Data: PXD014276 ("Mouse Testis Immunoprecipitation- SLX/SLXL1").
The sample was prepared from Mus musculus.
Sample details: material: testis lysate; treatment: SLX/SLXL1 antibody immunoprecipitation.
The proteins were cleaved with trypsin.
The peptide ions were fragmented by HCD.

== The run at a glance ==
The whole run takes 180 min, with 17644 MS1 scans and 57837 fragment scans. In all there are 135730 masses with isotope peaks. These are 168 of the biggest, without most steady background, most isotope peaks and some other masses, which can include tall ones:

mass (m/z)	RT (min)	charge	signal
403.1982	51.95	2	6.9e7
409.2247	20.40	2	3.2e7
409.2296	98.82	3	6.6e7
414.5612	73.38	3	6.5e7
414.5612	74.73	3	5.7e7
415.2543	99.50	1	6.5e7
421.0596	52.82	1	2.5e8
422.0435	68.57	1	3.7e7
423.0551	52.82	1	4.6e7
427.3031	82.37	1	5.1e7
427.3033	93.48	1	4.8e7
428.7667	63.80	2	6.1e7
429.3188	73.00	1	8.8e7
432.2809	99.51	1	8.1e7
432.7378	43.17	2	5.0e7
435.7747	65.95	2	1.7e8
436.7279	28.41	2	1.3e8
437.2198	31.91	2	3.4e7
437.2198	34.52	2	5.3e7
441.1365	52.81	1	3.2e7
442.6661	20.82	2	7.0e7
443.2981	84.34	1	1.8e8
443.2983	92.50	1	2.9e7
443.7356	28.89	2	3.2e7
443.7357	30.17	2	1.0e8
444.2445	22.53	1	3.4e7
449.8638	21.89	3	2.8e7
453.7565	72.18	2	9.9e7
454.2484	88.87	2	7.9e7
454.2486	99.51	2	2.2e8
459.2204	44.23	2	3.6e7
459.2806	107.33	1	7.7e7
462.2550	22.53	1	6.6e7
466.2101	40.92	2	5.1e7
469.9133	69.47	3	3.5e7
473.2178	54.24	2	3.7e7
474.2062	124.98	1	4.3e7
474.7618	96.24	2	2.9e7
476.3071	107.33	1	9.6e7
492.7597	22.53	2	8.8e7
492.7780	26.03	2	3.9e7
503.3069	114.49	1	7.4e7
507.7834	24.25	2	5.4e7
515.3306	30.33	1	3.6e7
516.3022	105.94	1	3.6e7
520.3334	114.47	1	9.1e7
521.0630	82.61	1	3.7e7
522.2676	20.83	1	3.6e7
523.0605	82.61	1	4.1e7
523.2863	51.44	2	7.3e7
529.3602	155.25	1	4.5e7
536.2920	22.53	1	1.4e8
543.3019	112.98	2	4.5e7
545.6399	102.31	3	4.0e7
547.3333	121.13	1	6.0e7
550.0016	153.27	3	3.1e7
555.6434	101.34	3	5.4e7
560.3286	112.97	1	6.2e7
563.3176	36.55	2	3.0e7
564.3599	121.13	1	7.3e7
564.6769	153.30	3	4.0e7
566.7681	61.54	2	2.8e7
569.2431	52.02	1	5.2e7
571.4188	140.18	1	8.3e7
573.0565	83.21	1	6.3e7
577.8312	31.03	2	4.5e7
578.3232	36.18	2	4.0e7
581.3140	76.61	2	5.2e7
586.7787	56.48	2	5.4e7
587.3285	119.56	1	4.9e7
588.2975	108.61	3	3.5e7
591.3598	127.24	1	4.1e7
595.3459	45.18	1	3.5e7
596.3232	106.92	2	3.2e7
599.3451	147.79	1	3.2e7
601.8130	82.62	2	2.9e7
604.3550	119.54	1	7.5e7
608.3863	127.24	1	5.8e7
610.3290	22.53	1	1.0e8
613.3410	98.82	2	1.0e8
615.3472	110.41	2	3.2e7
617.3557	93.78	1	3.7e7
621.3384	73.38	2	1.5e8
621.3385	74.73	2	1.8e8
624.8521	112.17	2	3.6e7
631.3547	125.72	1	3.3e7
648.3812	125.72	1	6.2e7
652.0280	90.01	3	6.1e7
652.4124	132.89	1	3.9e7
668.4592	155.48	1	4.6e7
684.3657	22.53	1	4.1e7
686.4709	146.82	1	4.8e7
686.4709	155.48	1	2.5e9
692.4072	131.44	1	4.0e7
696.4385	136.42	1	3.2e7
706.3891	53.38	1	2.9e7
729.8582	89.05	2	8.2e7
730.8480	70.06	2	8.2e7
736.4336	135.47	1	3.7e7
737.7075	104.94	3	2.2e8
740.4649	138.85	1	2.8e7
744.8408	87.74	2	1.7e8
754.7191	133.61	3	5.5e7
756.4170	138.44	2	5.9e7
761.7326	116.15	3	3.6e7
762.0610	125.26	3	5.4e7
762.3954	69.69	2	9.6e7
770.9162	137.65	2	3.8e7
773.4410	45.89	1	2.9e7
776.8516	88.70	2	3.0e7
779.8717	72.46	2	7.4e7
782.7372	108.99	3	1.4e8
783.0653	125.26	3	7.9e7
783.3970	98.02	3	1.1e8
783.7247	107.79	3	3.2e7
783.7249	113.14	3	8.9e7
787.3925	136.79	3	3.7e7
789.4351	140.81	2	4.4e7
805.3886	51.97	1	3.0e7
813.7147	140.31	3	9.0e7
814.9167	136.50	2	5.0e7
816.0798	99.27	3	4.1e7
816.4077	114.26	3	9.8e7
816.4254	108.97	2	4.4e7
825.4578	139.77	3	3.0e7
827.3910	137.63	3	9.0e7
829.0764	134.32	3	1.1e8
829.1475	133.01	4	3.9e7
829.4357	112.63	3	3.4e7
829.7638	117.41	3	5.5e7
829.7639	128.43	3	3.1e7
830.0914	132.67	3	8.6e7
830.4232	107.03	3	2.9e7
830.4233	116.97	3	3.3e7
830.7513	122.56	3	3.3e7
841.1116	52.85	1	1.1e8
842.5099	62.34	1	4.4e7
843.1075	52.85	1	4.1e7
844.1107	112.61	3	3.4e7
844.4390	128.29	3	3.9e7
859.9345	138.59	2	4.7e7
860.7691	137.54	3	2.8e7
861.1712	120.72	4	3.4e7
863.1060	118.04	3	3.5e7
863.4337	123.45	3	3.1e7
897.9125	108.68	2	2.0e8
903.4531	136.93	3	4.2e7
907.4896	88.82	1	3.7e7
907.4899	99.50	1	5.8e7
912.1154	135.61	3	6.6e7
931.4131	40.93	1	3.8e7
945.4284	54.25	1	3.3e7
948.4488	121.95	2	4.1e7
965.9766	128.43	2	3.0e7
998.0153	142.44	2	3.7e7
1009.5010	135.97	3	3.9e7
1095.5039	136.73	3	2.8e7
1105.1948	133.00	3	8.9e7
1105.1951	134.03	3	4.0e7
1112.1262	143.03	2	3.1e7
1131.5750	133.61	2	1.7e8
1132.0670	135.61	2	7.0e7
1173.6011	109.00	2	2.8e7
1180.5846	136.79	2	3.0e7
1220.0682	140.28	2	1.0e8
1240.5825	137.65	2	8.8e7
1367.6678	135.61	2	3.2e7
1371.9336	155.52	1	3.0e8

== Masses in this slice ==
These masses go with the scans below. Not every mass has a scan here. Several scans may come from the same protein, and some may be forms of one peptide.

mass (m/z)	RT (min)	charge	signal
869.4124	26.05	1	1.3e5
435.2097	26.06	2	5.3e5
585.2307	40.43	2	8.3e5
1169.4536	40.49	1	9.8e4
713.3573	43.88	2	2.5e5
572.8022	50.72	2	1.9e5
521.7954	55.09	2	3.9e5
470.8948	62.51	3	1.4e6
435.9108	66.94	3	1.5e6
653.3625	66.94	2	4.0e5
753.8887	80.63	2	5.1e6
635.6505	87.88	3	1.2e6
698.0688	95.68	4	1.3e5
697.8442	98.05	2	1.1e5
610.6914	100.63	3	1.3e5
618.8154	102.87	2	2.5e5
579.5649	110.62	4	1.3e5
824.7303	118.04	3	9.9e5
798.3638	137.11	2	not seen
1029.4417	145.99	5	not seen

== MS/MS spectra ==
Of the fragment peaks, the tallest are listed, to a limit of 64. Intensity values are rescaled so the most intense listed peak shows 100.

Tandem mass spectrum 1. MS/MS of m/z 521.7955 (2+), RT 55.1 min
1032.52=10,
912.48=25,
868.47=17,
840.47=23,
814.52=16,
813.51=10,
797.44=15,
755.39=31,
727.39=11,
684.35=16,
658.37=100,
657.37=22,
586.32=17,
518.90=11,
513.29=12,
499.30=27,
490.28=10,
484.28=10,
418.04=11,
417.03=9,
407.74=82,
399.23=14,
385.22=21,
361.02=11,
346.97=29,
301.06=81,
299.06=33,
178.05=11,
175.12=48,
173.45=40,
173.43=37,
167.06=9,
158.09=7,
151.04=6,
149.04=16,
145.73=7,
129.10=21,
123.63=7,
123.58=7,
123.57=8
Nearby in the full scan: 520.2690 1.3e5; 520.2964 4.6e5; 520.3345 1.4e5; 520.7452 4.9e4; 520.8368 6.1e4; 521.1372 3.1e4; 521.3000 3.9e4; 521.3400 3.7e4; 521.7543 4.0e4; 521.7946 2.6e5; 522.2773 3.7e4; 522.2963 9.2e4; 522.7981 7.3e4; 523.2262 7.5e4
Proposed sequence: LDRPAMALR
Confidence in the match: very high, 99%
Close rivals: none found
From: Inactive peptidyl-prolyl cis-trans isomerase FKBP6 (Fkbp6, Q91XW8)
Peak identities:
1032.52=10 = ?,
912.48=25 = y8-NH3,
868.47=17 = b8,
840.47=23 = a8,
814.52=16 = ?,
813.51=10 = ?,
797.44=15 = y7-NH3,
755.39=31 = b7,
727.39=11 = a7,
684.35=16 = b6,
658.37=100 = y6,
657.37=22 = ?,
586.32=17 = ?,
518.90=11 = ?,
513.29=12 = parent-NH3^2,
499.30=27 = ?,
490.28=10 = y4,
484.28=10 = ?,
418.04=11 = ?,
417.03=9 = ?,
407.74=82 = y7^2,
399.23=14 = y7-NH3^2,
385.22=21 = b3,
361.02=11 = ?,
346.97=29 = ?,
301.06=81 = ?,
299.06=33 = ?,
178.05=11 = ?,
175.12=48 = y1,
173.45=40 = ?,
173.43=37 = ?,
167.06=9 = ?,
158.09=7 = y1-NH3,
151.04=6 = ?,
149.04=16 = ?,
145.73=7 = ?,
129.10=21 = ?,
123.63=7 = ?,
123.58=7 = ?,
123.57=8 = ?

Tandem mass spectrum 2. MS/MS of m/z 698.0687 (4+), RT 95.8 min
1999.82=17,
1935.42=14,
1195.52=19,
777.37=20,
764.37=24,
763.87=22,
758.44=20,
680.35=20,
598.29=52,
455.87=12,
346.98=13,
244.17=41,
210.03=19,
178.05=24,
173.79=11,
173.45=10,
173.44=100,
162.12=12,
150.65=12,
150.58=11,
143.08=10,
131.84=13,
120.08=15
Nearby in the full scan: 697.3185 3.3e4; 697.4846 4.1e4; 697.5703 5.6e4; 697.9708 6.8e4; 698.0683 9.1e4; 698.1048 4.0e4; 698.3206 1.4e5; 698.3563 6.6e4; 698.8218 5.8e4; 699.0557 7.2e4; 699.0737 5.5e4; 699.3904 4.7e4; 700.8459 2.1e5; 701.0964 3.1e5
Proposed sequence: AATPFSDSWYHPAYPPSHSGAWNSR
Confidence in the match: low, 60%
Close rivals: none found
From: Store-operated calcium entry-associated regulatory factor (Saraf, Q8R3Q0), if the peptide is right
Peak identities:
1999.82=17 = ?,
1935.42=14 = ?,
1195.52=19 = ?,
777.37=20 = y7,
764.37=24 = y14^2 M+1,
763.87=22 = y14^2,
758.44=20 = ?,
680.35=20 = ?,
598.29=52 = y11^2,
455.87=12 = ?,
346.98=13 = ?,
244.17=41 = ?,
210.03=19 = ?,
178.05=24 = ?,
173.79=11 = ?,
173.45=10 = ?,
173.44=100 = ?,
162.12=12 = ?,
150.65=12 = ?,
150.58=11 = ?,
143.08=10 = b2,
131.84=13 = ?,
120.08=15 = immonium F

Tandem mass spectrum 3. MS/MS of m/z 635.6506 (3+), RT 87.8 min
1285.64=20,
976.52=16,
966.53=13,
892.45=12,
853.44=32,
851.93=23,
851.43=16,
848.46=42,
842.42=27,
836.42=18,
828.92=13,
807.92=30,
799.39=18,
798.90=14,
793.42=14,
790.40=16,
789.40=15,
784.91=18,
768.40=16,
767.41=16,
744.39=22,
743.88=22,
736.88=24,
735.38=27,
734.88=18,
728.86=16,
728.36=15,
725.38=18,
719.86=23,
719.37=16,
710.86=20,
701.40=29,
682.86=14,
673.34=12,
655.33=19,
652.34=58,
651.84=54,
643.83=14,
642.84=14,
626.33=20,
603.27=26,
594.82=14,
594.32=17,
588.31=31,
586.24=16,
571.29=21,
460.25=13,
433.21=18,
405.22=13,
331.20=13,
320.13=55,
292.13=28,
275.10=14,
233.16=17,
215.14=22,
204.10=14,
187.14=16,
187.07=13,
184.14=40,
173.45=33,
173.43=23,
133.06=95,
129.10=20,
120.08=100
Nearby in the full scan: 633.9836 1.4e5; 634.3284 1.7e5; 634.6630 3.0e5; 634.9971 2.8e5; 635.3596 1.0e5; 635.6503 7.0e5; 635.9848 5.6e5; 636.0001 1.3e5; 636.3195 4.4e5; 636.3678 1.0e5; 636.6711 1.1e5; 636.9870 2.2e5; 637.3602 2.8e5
Proposed sequence: unknown

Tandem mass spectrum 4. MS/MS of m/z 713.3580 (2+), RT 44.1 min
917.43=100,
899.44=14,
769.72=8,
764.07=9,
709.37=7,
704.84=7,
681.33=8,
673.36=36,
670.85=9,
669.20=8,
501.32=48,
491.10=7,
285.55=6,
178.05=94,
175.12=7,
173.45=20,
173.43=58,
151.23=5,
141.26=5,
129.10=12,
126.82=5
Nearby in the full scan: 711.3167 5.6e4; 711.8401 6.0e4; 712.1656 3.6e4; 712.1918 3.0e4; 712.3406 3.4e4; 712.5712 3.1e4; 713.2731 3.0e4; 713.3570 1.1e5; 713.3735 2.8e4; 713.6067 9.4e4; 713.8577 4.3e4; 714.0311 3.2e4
Proposed sequence: unassigned

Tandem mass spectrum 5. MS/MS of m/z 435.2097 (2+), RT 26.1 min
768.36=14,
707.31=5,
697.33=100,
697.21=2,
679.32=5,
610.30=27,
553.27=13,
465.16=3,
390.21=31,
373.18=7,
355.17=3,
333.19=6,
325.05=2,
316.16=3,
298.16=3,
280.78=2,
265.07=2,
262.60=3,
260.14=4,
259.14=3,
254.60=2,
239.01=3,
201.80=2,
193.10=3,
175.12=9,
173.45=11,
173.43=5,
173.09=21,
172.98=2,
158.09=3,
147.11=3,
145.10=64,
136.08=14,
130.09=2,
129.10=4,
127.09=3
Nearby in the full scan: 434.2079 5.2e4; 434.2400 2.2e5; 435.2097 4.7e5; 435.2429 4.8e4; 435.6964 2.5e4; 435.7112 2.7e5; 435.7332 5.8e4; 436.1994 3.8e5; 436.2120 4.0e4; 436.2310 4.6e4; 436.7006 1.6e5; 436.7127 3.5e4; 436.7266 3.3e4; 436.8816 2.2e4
Proposed sequence: TASGYGGTR
Confidence in the match: very high, 99%
Close rivals: none found
From: Store-operated calcium entry-associated regulatory factor (Saraf, Q8R3Q0)
Peak identities:
768.36=14 = y8,
707.31=5 = ?,
697.33=100 = y7,
697.21=2 = ?,
679.32=5 = y7-H2O,
610.30=27 = y6,
553.27=13 = y5,
465.16=3 = ?,
390.21=31 = y4,
373.18=7 = y4-NH3,
355.17=3 = ?,
333.19=6 = y3,
325.05=2 = ?,
316.16=3 = y3-NH3,
298.16=3 = ?,
280.78=2 = ?,
265.07=2 = ?,
262.60=3 = ?,
260.14=4 = ?,
259.14=3 = y2-NH3,
254.60=2 = ?,
239.01=3 = ?,
201.80=2 = ?,
193.10=3 = ?,
175.12=9 = y1,
173.45=11 = ?,
173.43=5 = ?,
173.09=21 = b2,
172.98=2 = ?,
158.09=3 = y1-NH3,
147.11=3 = ?,
145.10=64 = a2,
136.08=14 = immonium Y,
130.09=2 = ?,
129.10=4 = ?,
127.09=3 = ?

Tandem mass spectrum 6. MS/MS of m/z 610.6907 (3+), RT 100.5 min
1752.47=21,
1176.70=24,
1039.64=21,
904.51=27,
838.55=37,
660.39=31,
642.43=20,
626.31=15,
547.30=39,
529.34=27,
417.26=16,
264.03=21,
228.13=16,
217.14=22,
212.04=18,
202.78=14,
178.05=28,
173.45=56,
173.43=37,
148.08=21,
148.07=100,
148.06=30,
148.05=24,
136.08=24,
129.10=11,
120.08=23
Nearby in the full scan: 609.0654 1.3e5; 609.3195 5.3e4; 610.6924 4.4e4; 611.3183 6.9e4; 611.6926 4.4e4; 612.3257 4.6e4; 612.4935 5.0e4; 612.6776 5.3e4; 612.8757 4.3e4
Proposed sequence: INEILAHNSPVLIIQR
Confidence in the match: high, 90%
Close rivals: none found
From: Leucine-rich repeat and IQ domain-containing protein 3 (Lrriq3, Q14DL3)
Peak identities:
1752.47=21 = ?,
1176.70=24 = y10,
1039.64=21 = y9,
904.51=27 = ?,
838.55=37 = y7,
660.39=31 = ?,
642.43=20 = y5,
626.31=15 = ?,
547.30=39 = ?,
529.34=27 = y4,
417.26=16 = ?,
264.03=21 = ?,
228.13=16 = b2,
217.14=22 = ?,
212.04=18 = ?,
202.78=14 = ?,
178.05=28 = ?,
173.45=56 = ?,
173.43=37 = ?,
148.08=21 = ?,
148.07=100 = ?,
148.06=30 = ?,
148.05=24 = ?,
136.08=24 = ?,
129.10=11 = ?,
120.08=23 = ?

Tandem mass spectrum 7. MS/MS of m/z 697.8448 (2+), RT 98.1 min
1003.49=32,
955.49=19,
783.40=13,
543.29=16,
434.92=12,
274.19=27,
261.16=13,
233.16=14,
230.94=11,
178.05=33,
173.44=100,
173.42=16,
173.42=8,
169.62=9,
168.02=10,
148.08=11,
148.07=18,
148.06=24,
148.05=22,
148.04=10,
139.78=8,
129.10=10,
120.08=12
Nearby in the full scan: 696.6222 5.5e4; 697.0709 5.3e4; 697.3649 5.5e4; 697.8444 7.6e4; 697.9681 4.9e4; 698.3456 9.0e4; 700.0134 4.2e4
Proposed sequence: FLMPEAYPSSPR
Confidence in the match: moderate, 75%
Close rivals: none found
From: Signal-induced proliferation-associated 1-like protein 1 (Sipa1l1, Q8C0T5), if the peptide is right
Peak identities:
1003.49=32 = y9,
955.49=19 = ?,
783.40=13 = ?,
543.29=16 = y5,
434.92=12 = ?,
274.19=27 = ?,
261.16=13 = b2,
233.16=14 = a2,
230.94=11 = ?,
178.05=33 = ?,
173.44=100 = ?,
173.42=16 = ?,
173.42=8 = ?,
169.62=9 = ?,
168.02=10 = ?,
148.08=11 = ?,
148.07=18 = ?,
148.06=24 = ?,
148.05=22 = ?,
148.04=10 = ?,
139.78=8 = ?,
129.10=10 = ?,
120.08=12 = immonium F

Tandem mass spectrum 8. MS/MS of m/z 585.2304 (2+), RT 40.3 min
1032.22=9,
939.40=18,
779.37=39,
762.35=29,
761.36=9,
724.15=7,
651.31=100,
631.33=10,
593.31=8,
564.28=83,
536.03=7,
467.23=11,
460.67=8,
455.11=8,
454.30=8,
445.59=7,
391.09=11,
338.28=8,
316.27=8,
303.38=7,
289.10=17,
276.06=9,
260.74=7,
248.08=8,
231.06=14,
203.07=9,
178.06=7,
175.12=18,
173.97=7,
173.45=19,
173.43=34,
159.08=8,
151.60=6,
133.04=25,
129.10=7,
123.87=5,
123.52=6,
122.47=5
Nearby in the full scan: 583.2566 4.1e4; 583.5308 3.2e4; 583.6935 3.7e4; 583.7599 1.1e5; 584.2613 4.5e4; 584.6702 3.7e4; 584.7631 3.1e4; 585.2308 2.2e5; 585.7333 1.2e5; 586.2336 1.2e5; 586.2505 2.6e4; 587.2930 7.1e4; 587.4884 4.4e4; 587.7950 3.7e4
Proposed sequence: DDC[+57.0215]QSPYER
Confidence in the match: very high, 99%
Close rivals: none found
From: a variant or close relative of Inactive peptidyl-prolyl cis-trans isomerase FKBP6 (Fkbp6, Q91XW8)
Peak identities:
1032.22=9 = ?,
939.40=18 = y7,
779.37=39 = y6,
762.35=29 = y6-NH3,
761.36=9 = y6-H2O,
724.15=7 = ?,
651.31=100 = y5,
631.33=10 = ?,
593.31=8 = ?,
564.28=83 = y4,
536.03=7 = ?,
467.23=11 = y3,
460.67=8 = ?,
455.11=8 = ?,
454.30=8 = ?,
445.59=7 = ?,
391.09=11 = b3,
338.28=8 = ?,
316.27=8 = ?,
303.38=7 = ?,
289.10=17 = internal-C[+57.0215]Q,
276.06=9 = internal-DC[+57.0215],
260.74=7 = ?,
248.08=8 = ?,
231.06=14 = b2,
203.07=9 = a2,
178.06=7 = ?,
175.12=18 = y1,
173.97=7 = ?,
173.45=19 = ?,
173.43=34 = ?,
159.08=8 = ?,
151.60=6 = ?,
133.04=25 = immonium C(cam),
129.10=7 = ?,
123.87=5 = ?,
123.52=6 = ?,
122.47=5 = ?

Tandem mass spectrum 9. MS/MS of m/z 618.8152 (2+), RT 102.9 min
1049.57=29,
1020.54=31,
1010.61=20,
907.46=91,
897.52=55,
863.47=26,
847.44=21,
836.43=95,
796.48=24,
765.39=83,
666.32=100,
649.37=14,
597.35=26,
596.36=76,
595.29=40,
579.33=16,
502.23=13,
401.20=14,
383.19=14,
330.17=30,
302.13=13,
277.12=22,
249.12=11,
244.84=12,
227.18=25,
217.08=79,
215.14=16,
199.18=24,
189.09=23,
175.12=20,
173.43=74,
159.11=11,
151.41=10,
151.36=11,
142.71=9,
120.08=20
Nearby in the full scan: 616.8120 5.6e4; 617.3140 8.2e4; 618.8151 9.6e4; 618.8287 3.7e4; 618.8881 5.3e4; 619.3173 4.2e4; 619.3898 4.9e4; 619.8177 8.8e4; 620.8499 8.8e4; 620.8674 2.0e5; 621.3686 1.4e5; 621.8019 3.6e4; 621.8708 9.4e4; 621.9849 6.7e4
Proposed sequence: SELAAVASEFGR
Confidence in the match: very high, 99%
Close rivals: none found
From: E3 ubiquitin-protein ligase TRIM41 (Trim41, Q5NCC3)
Peak identities:
1049.57=29 = ?,
1020.54=31 = y10,
1010.61=20 = ?,
907.46=91 = y9,
897.52=55 = ?,
863.47=26 = ?,
847.44=21 = ?,
836.43=95 = y8,
796.48=24 = ?,
765.39=83 = y7,
666.32=100 = y6,
649.37=14 = ?,
597.35=26 = ?,
596.36=76 = ?,
595.29=40 = y5,
579.33=16 = ?,
502.23=13 = ?,
401.20=14 = b4,
383.19=14 = b4-H2O,
330.17=30 = b3,
302.13=13 = ?,
277.12=22 = internal-EF,
249.12=11 = ?,
244.84=12 = ?,
227.18=25 = ?,
217.08=79 = b2,
215.14=16 = ?,
199.18=24 = ?,
189.09=23 = a2,
175.12=20 = y1,
173.43=74 = ?,
159.11=11 = ?,
151.41=10 = ?,
151.36=11 = ?,
142.71=9 = ?,
120.08=20 = immonium F

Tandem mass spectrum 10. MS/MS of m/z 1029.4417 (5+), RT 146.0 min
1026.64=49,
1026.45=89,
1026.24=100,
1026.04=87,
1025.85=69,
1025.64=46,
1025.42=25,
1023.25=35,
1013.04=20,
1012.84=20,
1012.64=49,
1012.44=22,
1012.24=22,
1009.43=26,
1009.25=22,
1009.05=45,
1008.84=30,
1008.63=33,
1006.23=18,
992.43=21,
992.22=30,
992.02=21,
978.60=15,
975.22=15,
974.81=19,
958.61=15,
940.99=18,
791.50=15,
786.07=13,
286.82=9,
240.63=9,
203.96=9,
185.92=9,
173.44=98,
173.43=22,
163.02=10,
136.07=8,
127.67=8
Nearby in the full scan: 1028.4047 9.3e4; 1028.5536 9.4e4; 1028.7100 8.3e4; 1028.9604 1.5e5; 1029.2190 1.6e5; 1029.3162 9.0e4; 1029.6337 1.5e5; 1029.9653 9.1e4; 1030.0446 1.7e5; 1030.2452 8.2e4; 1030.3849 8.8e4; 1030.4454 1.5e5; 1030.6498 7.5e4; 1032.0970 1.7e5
Proposed sequence: no reliable match

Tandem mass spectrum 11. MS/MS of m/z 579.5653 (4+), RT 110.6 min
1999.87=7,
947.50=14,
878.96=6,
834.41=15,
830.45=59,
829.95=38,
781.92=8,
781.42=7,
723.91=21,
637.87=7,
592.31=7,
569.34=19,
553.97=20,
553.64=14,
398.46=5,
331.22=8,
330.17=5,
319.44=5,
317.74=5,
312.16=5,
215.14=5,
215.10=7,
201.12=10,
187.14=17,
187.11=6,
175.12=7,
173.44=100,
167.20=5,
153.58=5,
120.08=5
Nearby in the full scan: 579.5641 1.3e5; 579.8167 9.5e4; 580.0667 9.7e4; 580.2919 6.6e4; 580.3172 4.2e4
Proposed sequence: VDLTLDPDTAHPALLLSPDRR
Confidence in the match: high, 90%
Close rivals: none found
From: E3 ubiquitin-protein ligase TRIM41 (Trim41, Q5NCC3)
Peak identities:
1999.87=7 = ?,
947.50=14 = ?,
878.96=6 = ?,
834.41=15 = ?,
830.45=59 = y15^2 M+1,
829.95=38 = y15^2,
781.92=8 = y14^2 M+1,
781.42=7 = y14^2,
723.91=21 = y13^2,
637.87=7 = y11^2,
592.31=7 = ?,
569.34=19 = y10^2,
553.97=20 = y15^3 M+1,
553.64=14 = y15^3,
398.46=5 = ?,
331.22=8 = y2,
330.17=5 = internal-DLT,
319.44=5 = ?,
317.74=5 = ?,
312.16=5 = internal-DLT-H2O,
215.14=5 = ?,
215.10=7 = b2,
201.12=10 = ?,
187.14=17 = ?,
187.11=6 = a2,
175.12=7 = y1,
173.44=100 = ?,
167.20=5 = ?,
153.58=5 = ?,
120.08=5 = ?

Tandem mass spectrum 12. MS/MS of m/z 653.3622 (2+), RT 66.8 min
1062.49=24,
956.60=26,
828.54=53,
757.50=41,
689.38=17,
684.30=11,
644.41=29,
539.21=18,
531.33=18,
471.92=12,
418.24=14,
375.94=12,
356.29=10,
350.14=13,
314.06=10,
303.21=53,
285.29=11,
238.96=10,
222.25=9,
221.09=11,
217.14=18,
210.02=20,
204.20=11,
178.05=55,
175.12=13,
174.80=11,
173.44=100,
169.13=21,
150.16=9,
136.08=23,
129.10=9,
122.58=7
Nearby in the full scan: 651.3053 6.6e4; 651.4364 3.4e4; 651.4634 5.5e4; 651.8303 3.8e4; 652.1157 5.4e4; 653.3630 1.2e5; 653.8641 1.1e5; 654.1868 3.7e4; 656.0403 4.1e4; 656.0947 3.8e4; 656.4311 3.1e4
Proposed sequence: YGEQALLIDKR
Confidence in the match: very high, 99%
Close rivals: none found
From: Inactive peptidyl-prolyl cis-trans isomerase FKBP6 (Fkbp6, Q91XW8)
Peak identities:
1062.49=24 = ?,
956.60=26 = y8,
828.54=53 = y7,
757.50=41 = y6,
689.38=17 = ?,
684.30=11 = ?,
644.41=29 = y5,
539.21=18 = ?,
531.33=18 = y4,
471.92=12 = ?,
418.24=14 = y3,
375.94=12 = ?,
356.29=10 = ?,
350.14=13 = b3,
314.06=10 = ?,
303.21=53 = y2,
285.29=11 = ?,
238.96=10 = ?,
222.25=9 = ?,
221.09=11 = b2,
217.14=18 = ?,
210.02=20 = ?,
204.20=11 = ?,
178.05=55 = ?,
175.12=13 = y1,
174.80=11 = ?,
173.44=100 = ?,
169.13=21 = ?,
150.16=9 = ?,
136.08=23 = immonium Y,
129.10=9 = ?,
122.58=7 = ?

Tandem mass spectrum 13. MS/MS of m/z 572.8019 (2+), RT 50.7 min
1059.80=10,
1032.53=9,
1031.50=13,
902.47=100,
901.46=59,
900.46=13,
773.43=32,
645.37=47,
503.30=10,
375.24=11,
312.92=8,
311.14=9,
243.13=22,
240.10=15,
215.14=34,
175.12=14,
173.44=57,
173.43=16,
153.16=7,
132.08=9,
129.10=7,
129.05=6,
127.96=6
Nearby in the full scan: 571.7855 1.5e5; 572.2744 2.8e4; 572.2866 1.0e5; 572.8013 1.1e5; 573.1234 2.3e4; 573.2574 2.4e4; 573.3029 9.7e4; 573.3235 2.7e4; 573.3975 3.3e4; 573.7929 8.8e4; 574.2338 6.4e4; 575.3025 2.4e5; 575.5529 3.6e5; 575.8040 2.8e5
Proposed sequence: LEEQAAQLSR
Confidence in the match: very high, 99%
Close rivals: none found
From: E3 ubiquitin-protein ligase TRIM41 (Trim41, Q5NCC3)
Peak identities:
1059.80=10 = ?,
1032.53=9 = ?,
1031.50=13 = y9,
902.47=100 = y8,
901.46=59 = ?,
900.46=13 = ?,
773.43=32 = y7,
645.37=47 = y6,
503.30=10 = y4,
375.24=11 = y3,
312.92=8 = ?,
311.14=9 = ?,
243.13=22 = b2,
240.10=15 = ?,
215.14=34 = a2,
175.12=14 = y1,
173.44=57 = ?,
173.43=16 = ?,
153.16=7 = ?,
132.08=9 = ?,
129.10=7 = ?,
129.05=6 = ?,
127.96=6 = ?

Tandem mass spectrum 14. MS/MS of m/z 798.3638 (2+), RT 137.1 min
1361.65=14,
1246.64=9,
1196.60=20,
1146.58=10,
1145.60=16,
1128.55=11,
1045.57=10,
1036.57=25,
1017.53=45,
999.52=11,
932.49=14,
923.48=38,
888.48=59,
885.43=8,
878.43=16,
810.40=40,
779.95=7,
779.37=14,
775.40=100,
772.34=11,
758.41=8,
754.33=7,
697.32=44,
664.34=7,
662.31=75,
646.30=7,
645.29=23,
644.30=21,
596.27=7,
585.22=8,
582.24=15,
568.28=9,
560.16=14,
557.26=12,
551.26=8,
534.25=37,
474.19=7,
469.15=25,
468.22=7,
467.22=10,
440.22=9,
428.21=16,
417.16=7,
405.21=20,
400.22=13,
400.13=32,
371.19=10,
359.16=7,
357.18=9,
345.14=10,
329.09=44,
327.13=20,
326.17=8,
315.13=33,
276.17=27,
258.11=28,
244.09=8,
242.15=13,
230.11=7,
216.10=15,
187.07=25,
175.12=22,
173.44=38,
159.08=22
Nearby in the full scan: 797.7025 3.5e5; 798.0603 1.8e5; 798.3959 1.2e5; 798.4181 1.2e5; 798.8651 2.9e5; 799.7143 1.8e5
Proposed sequence: C[+57.0215]GQ[-17.0265]AC[+57.0215]LLLTEYER
Confidence in the match: moderate, 75%
Close rivals: none found
From: Inactive peptidyl-prolyl cis-trans isomerase FKBP6 (Fkbp6, Q91XW8), if the peptide is right
Peak identities:
1361.65=14 = y11-NH3,
1246.64=9 = ?,
1196.60=20 = y9,
1146.58=10 = ?,
1145.60=16 = ?,
1128.55=11 = ?,
1045.57=10 = ?,
1036.57=25 = y8,
1017.53=45 = ?,
999.52=11 = ?,
932.49=14 = ?,
923.48=38 = y7,
888.48=59 = ?,
885.43=8 = ?,
878.43=16 = ?,
810.40=40 = y6,
779.95=7 = ?,
779.37=14 = ?,
775.40=100 = ?,
772.34=11 = ?,
758.41=8 = ?,
754.33=7 = ?,
697.32=44 = y5,
664.34=7 = ?,
662.31=75 = ?,
646.30=7 = ?,
645.29=23 = ?,
644.30=21 = ?,
596.27=7 = y4,
585.22=8 = ?,
582.24=15 = ?,
568.28=9 = ?,
560.16=14 = b5,
557.26=12 = ?,
551.26=8 = ?,
534.25=37 = ?,
474.19=7 = ?,
469.15=25 = ?,
468.22=7 = ?,
467.22=10 = y3,
440.22=9 = ?,
428.21=16 = ?,
417.16=7 = ?,
405.21=20 = ?,
400.22=13 = ?,
400.13=32 = b4,
371.19=10 = ?,
359.16=7 = ?,
357.18=9 = ?,
345.14=10 = ?,
329.09=44 = b3,
327.13=20 = ?,
326.17=8 = ?,
315.13=33 = ?,
276.17=27 = ?,
258.11=28 = ?,
244.09=8 = ?,
242.15=13 = ?,
230.11=7 = ?,
216.10=15 = ?,
187.07=25 = ?,
175.12=22 = y1,
173.44=38 = ?,
159.08=22 = ?

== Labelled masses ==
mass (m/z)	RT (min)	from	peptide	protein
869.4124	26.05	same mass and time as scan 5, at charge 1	TASGYGGTR	Saraf
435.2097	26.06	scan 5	TASGYGGTR	Saraf
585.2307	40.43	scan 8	DDC[+57.0215]QSPYER	a variant or close relative of Fkbp6
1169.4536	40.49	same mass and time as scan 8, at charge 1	DDC[+57.0215]QSPYER	a variant or close relative of Fkbp6
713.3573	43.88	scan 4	unlabelled	-
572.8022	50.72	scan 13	LEEQAAQLSR	Trim41
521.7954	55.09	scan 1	LDRPAMALR	Fkbp6
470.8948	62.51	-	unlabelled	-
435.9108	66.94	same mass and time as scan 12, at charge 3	YGEQALLIDKR	Fkbp6
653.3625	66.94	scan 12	YGEQALLIDKR	Fkbp6
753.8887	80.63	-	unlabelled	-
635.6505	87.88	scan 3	unlabelled	-
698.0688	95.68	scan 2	AATPFSDSWYHPAYPPSHSGAWNSR (uncertain)	Saraf, if the peptide is right
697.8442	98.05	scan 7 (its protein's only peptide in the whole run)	FLMPEAYPSSPR (uncertain)	Sipa1l1, if the peptide is right (rests on one peptide)
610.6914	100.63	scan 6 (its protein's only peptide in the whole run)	INEILAHNSPVLIIQR	Lrriq3 (rests on one peptide)
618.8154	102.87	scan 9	SELAAVASEFGR	Trim41
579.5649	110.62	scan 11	VDLTLDPDTAHPALLLSPDRR	Trim41
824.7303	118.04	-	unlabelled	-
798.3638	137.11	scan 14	C[+57.0215]GQ[-17.0265]AC[+57.0215]LLLTEYER (uncertain)	Fkbp6, if the peptide is right
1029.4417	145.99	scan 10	unlabelled	-

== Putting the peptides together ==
- Scans 1, 8 and 12: 3 peptides of Inactive peptidyl-prolyl cis-trans isomerase FKBP6 (Fkbp6, Q91XW8) or of its close relatives. Scan 14 may belong here too.
- Scans 9, 11 and 13: 3 peptides of E3 ubiquitin-protein ligase TRIM41 (Trim41, Q5NCC3). These scans cover residues 308-319, 353-362 and 431-451 of its 630 residues.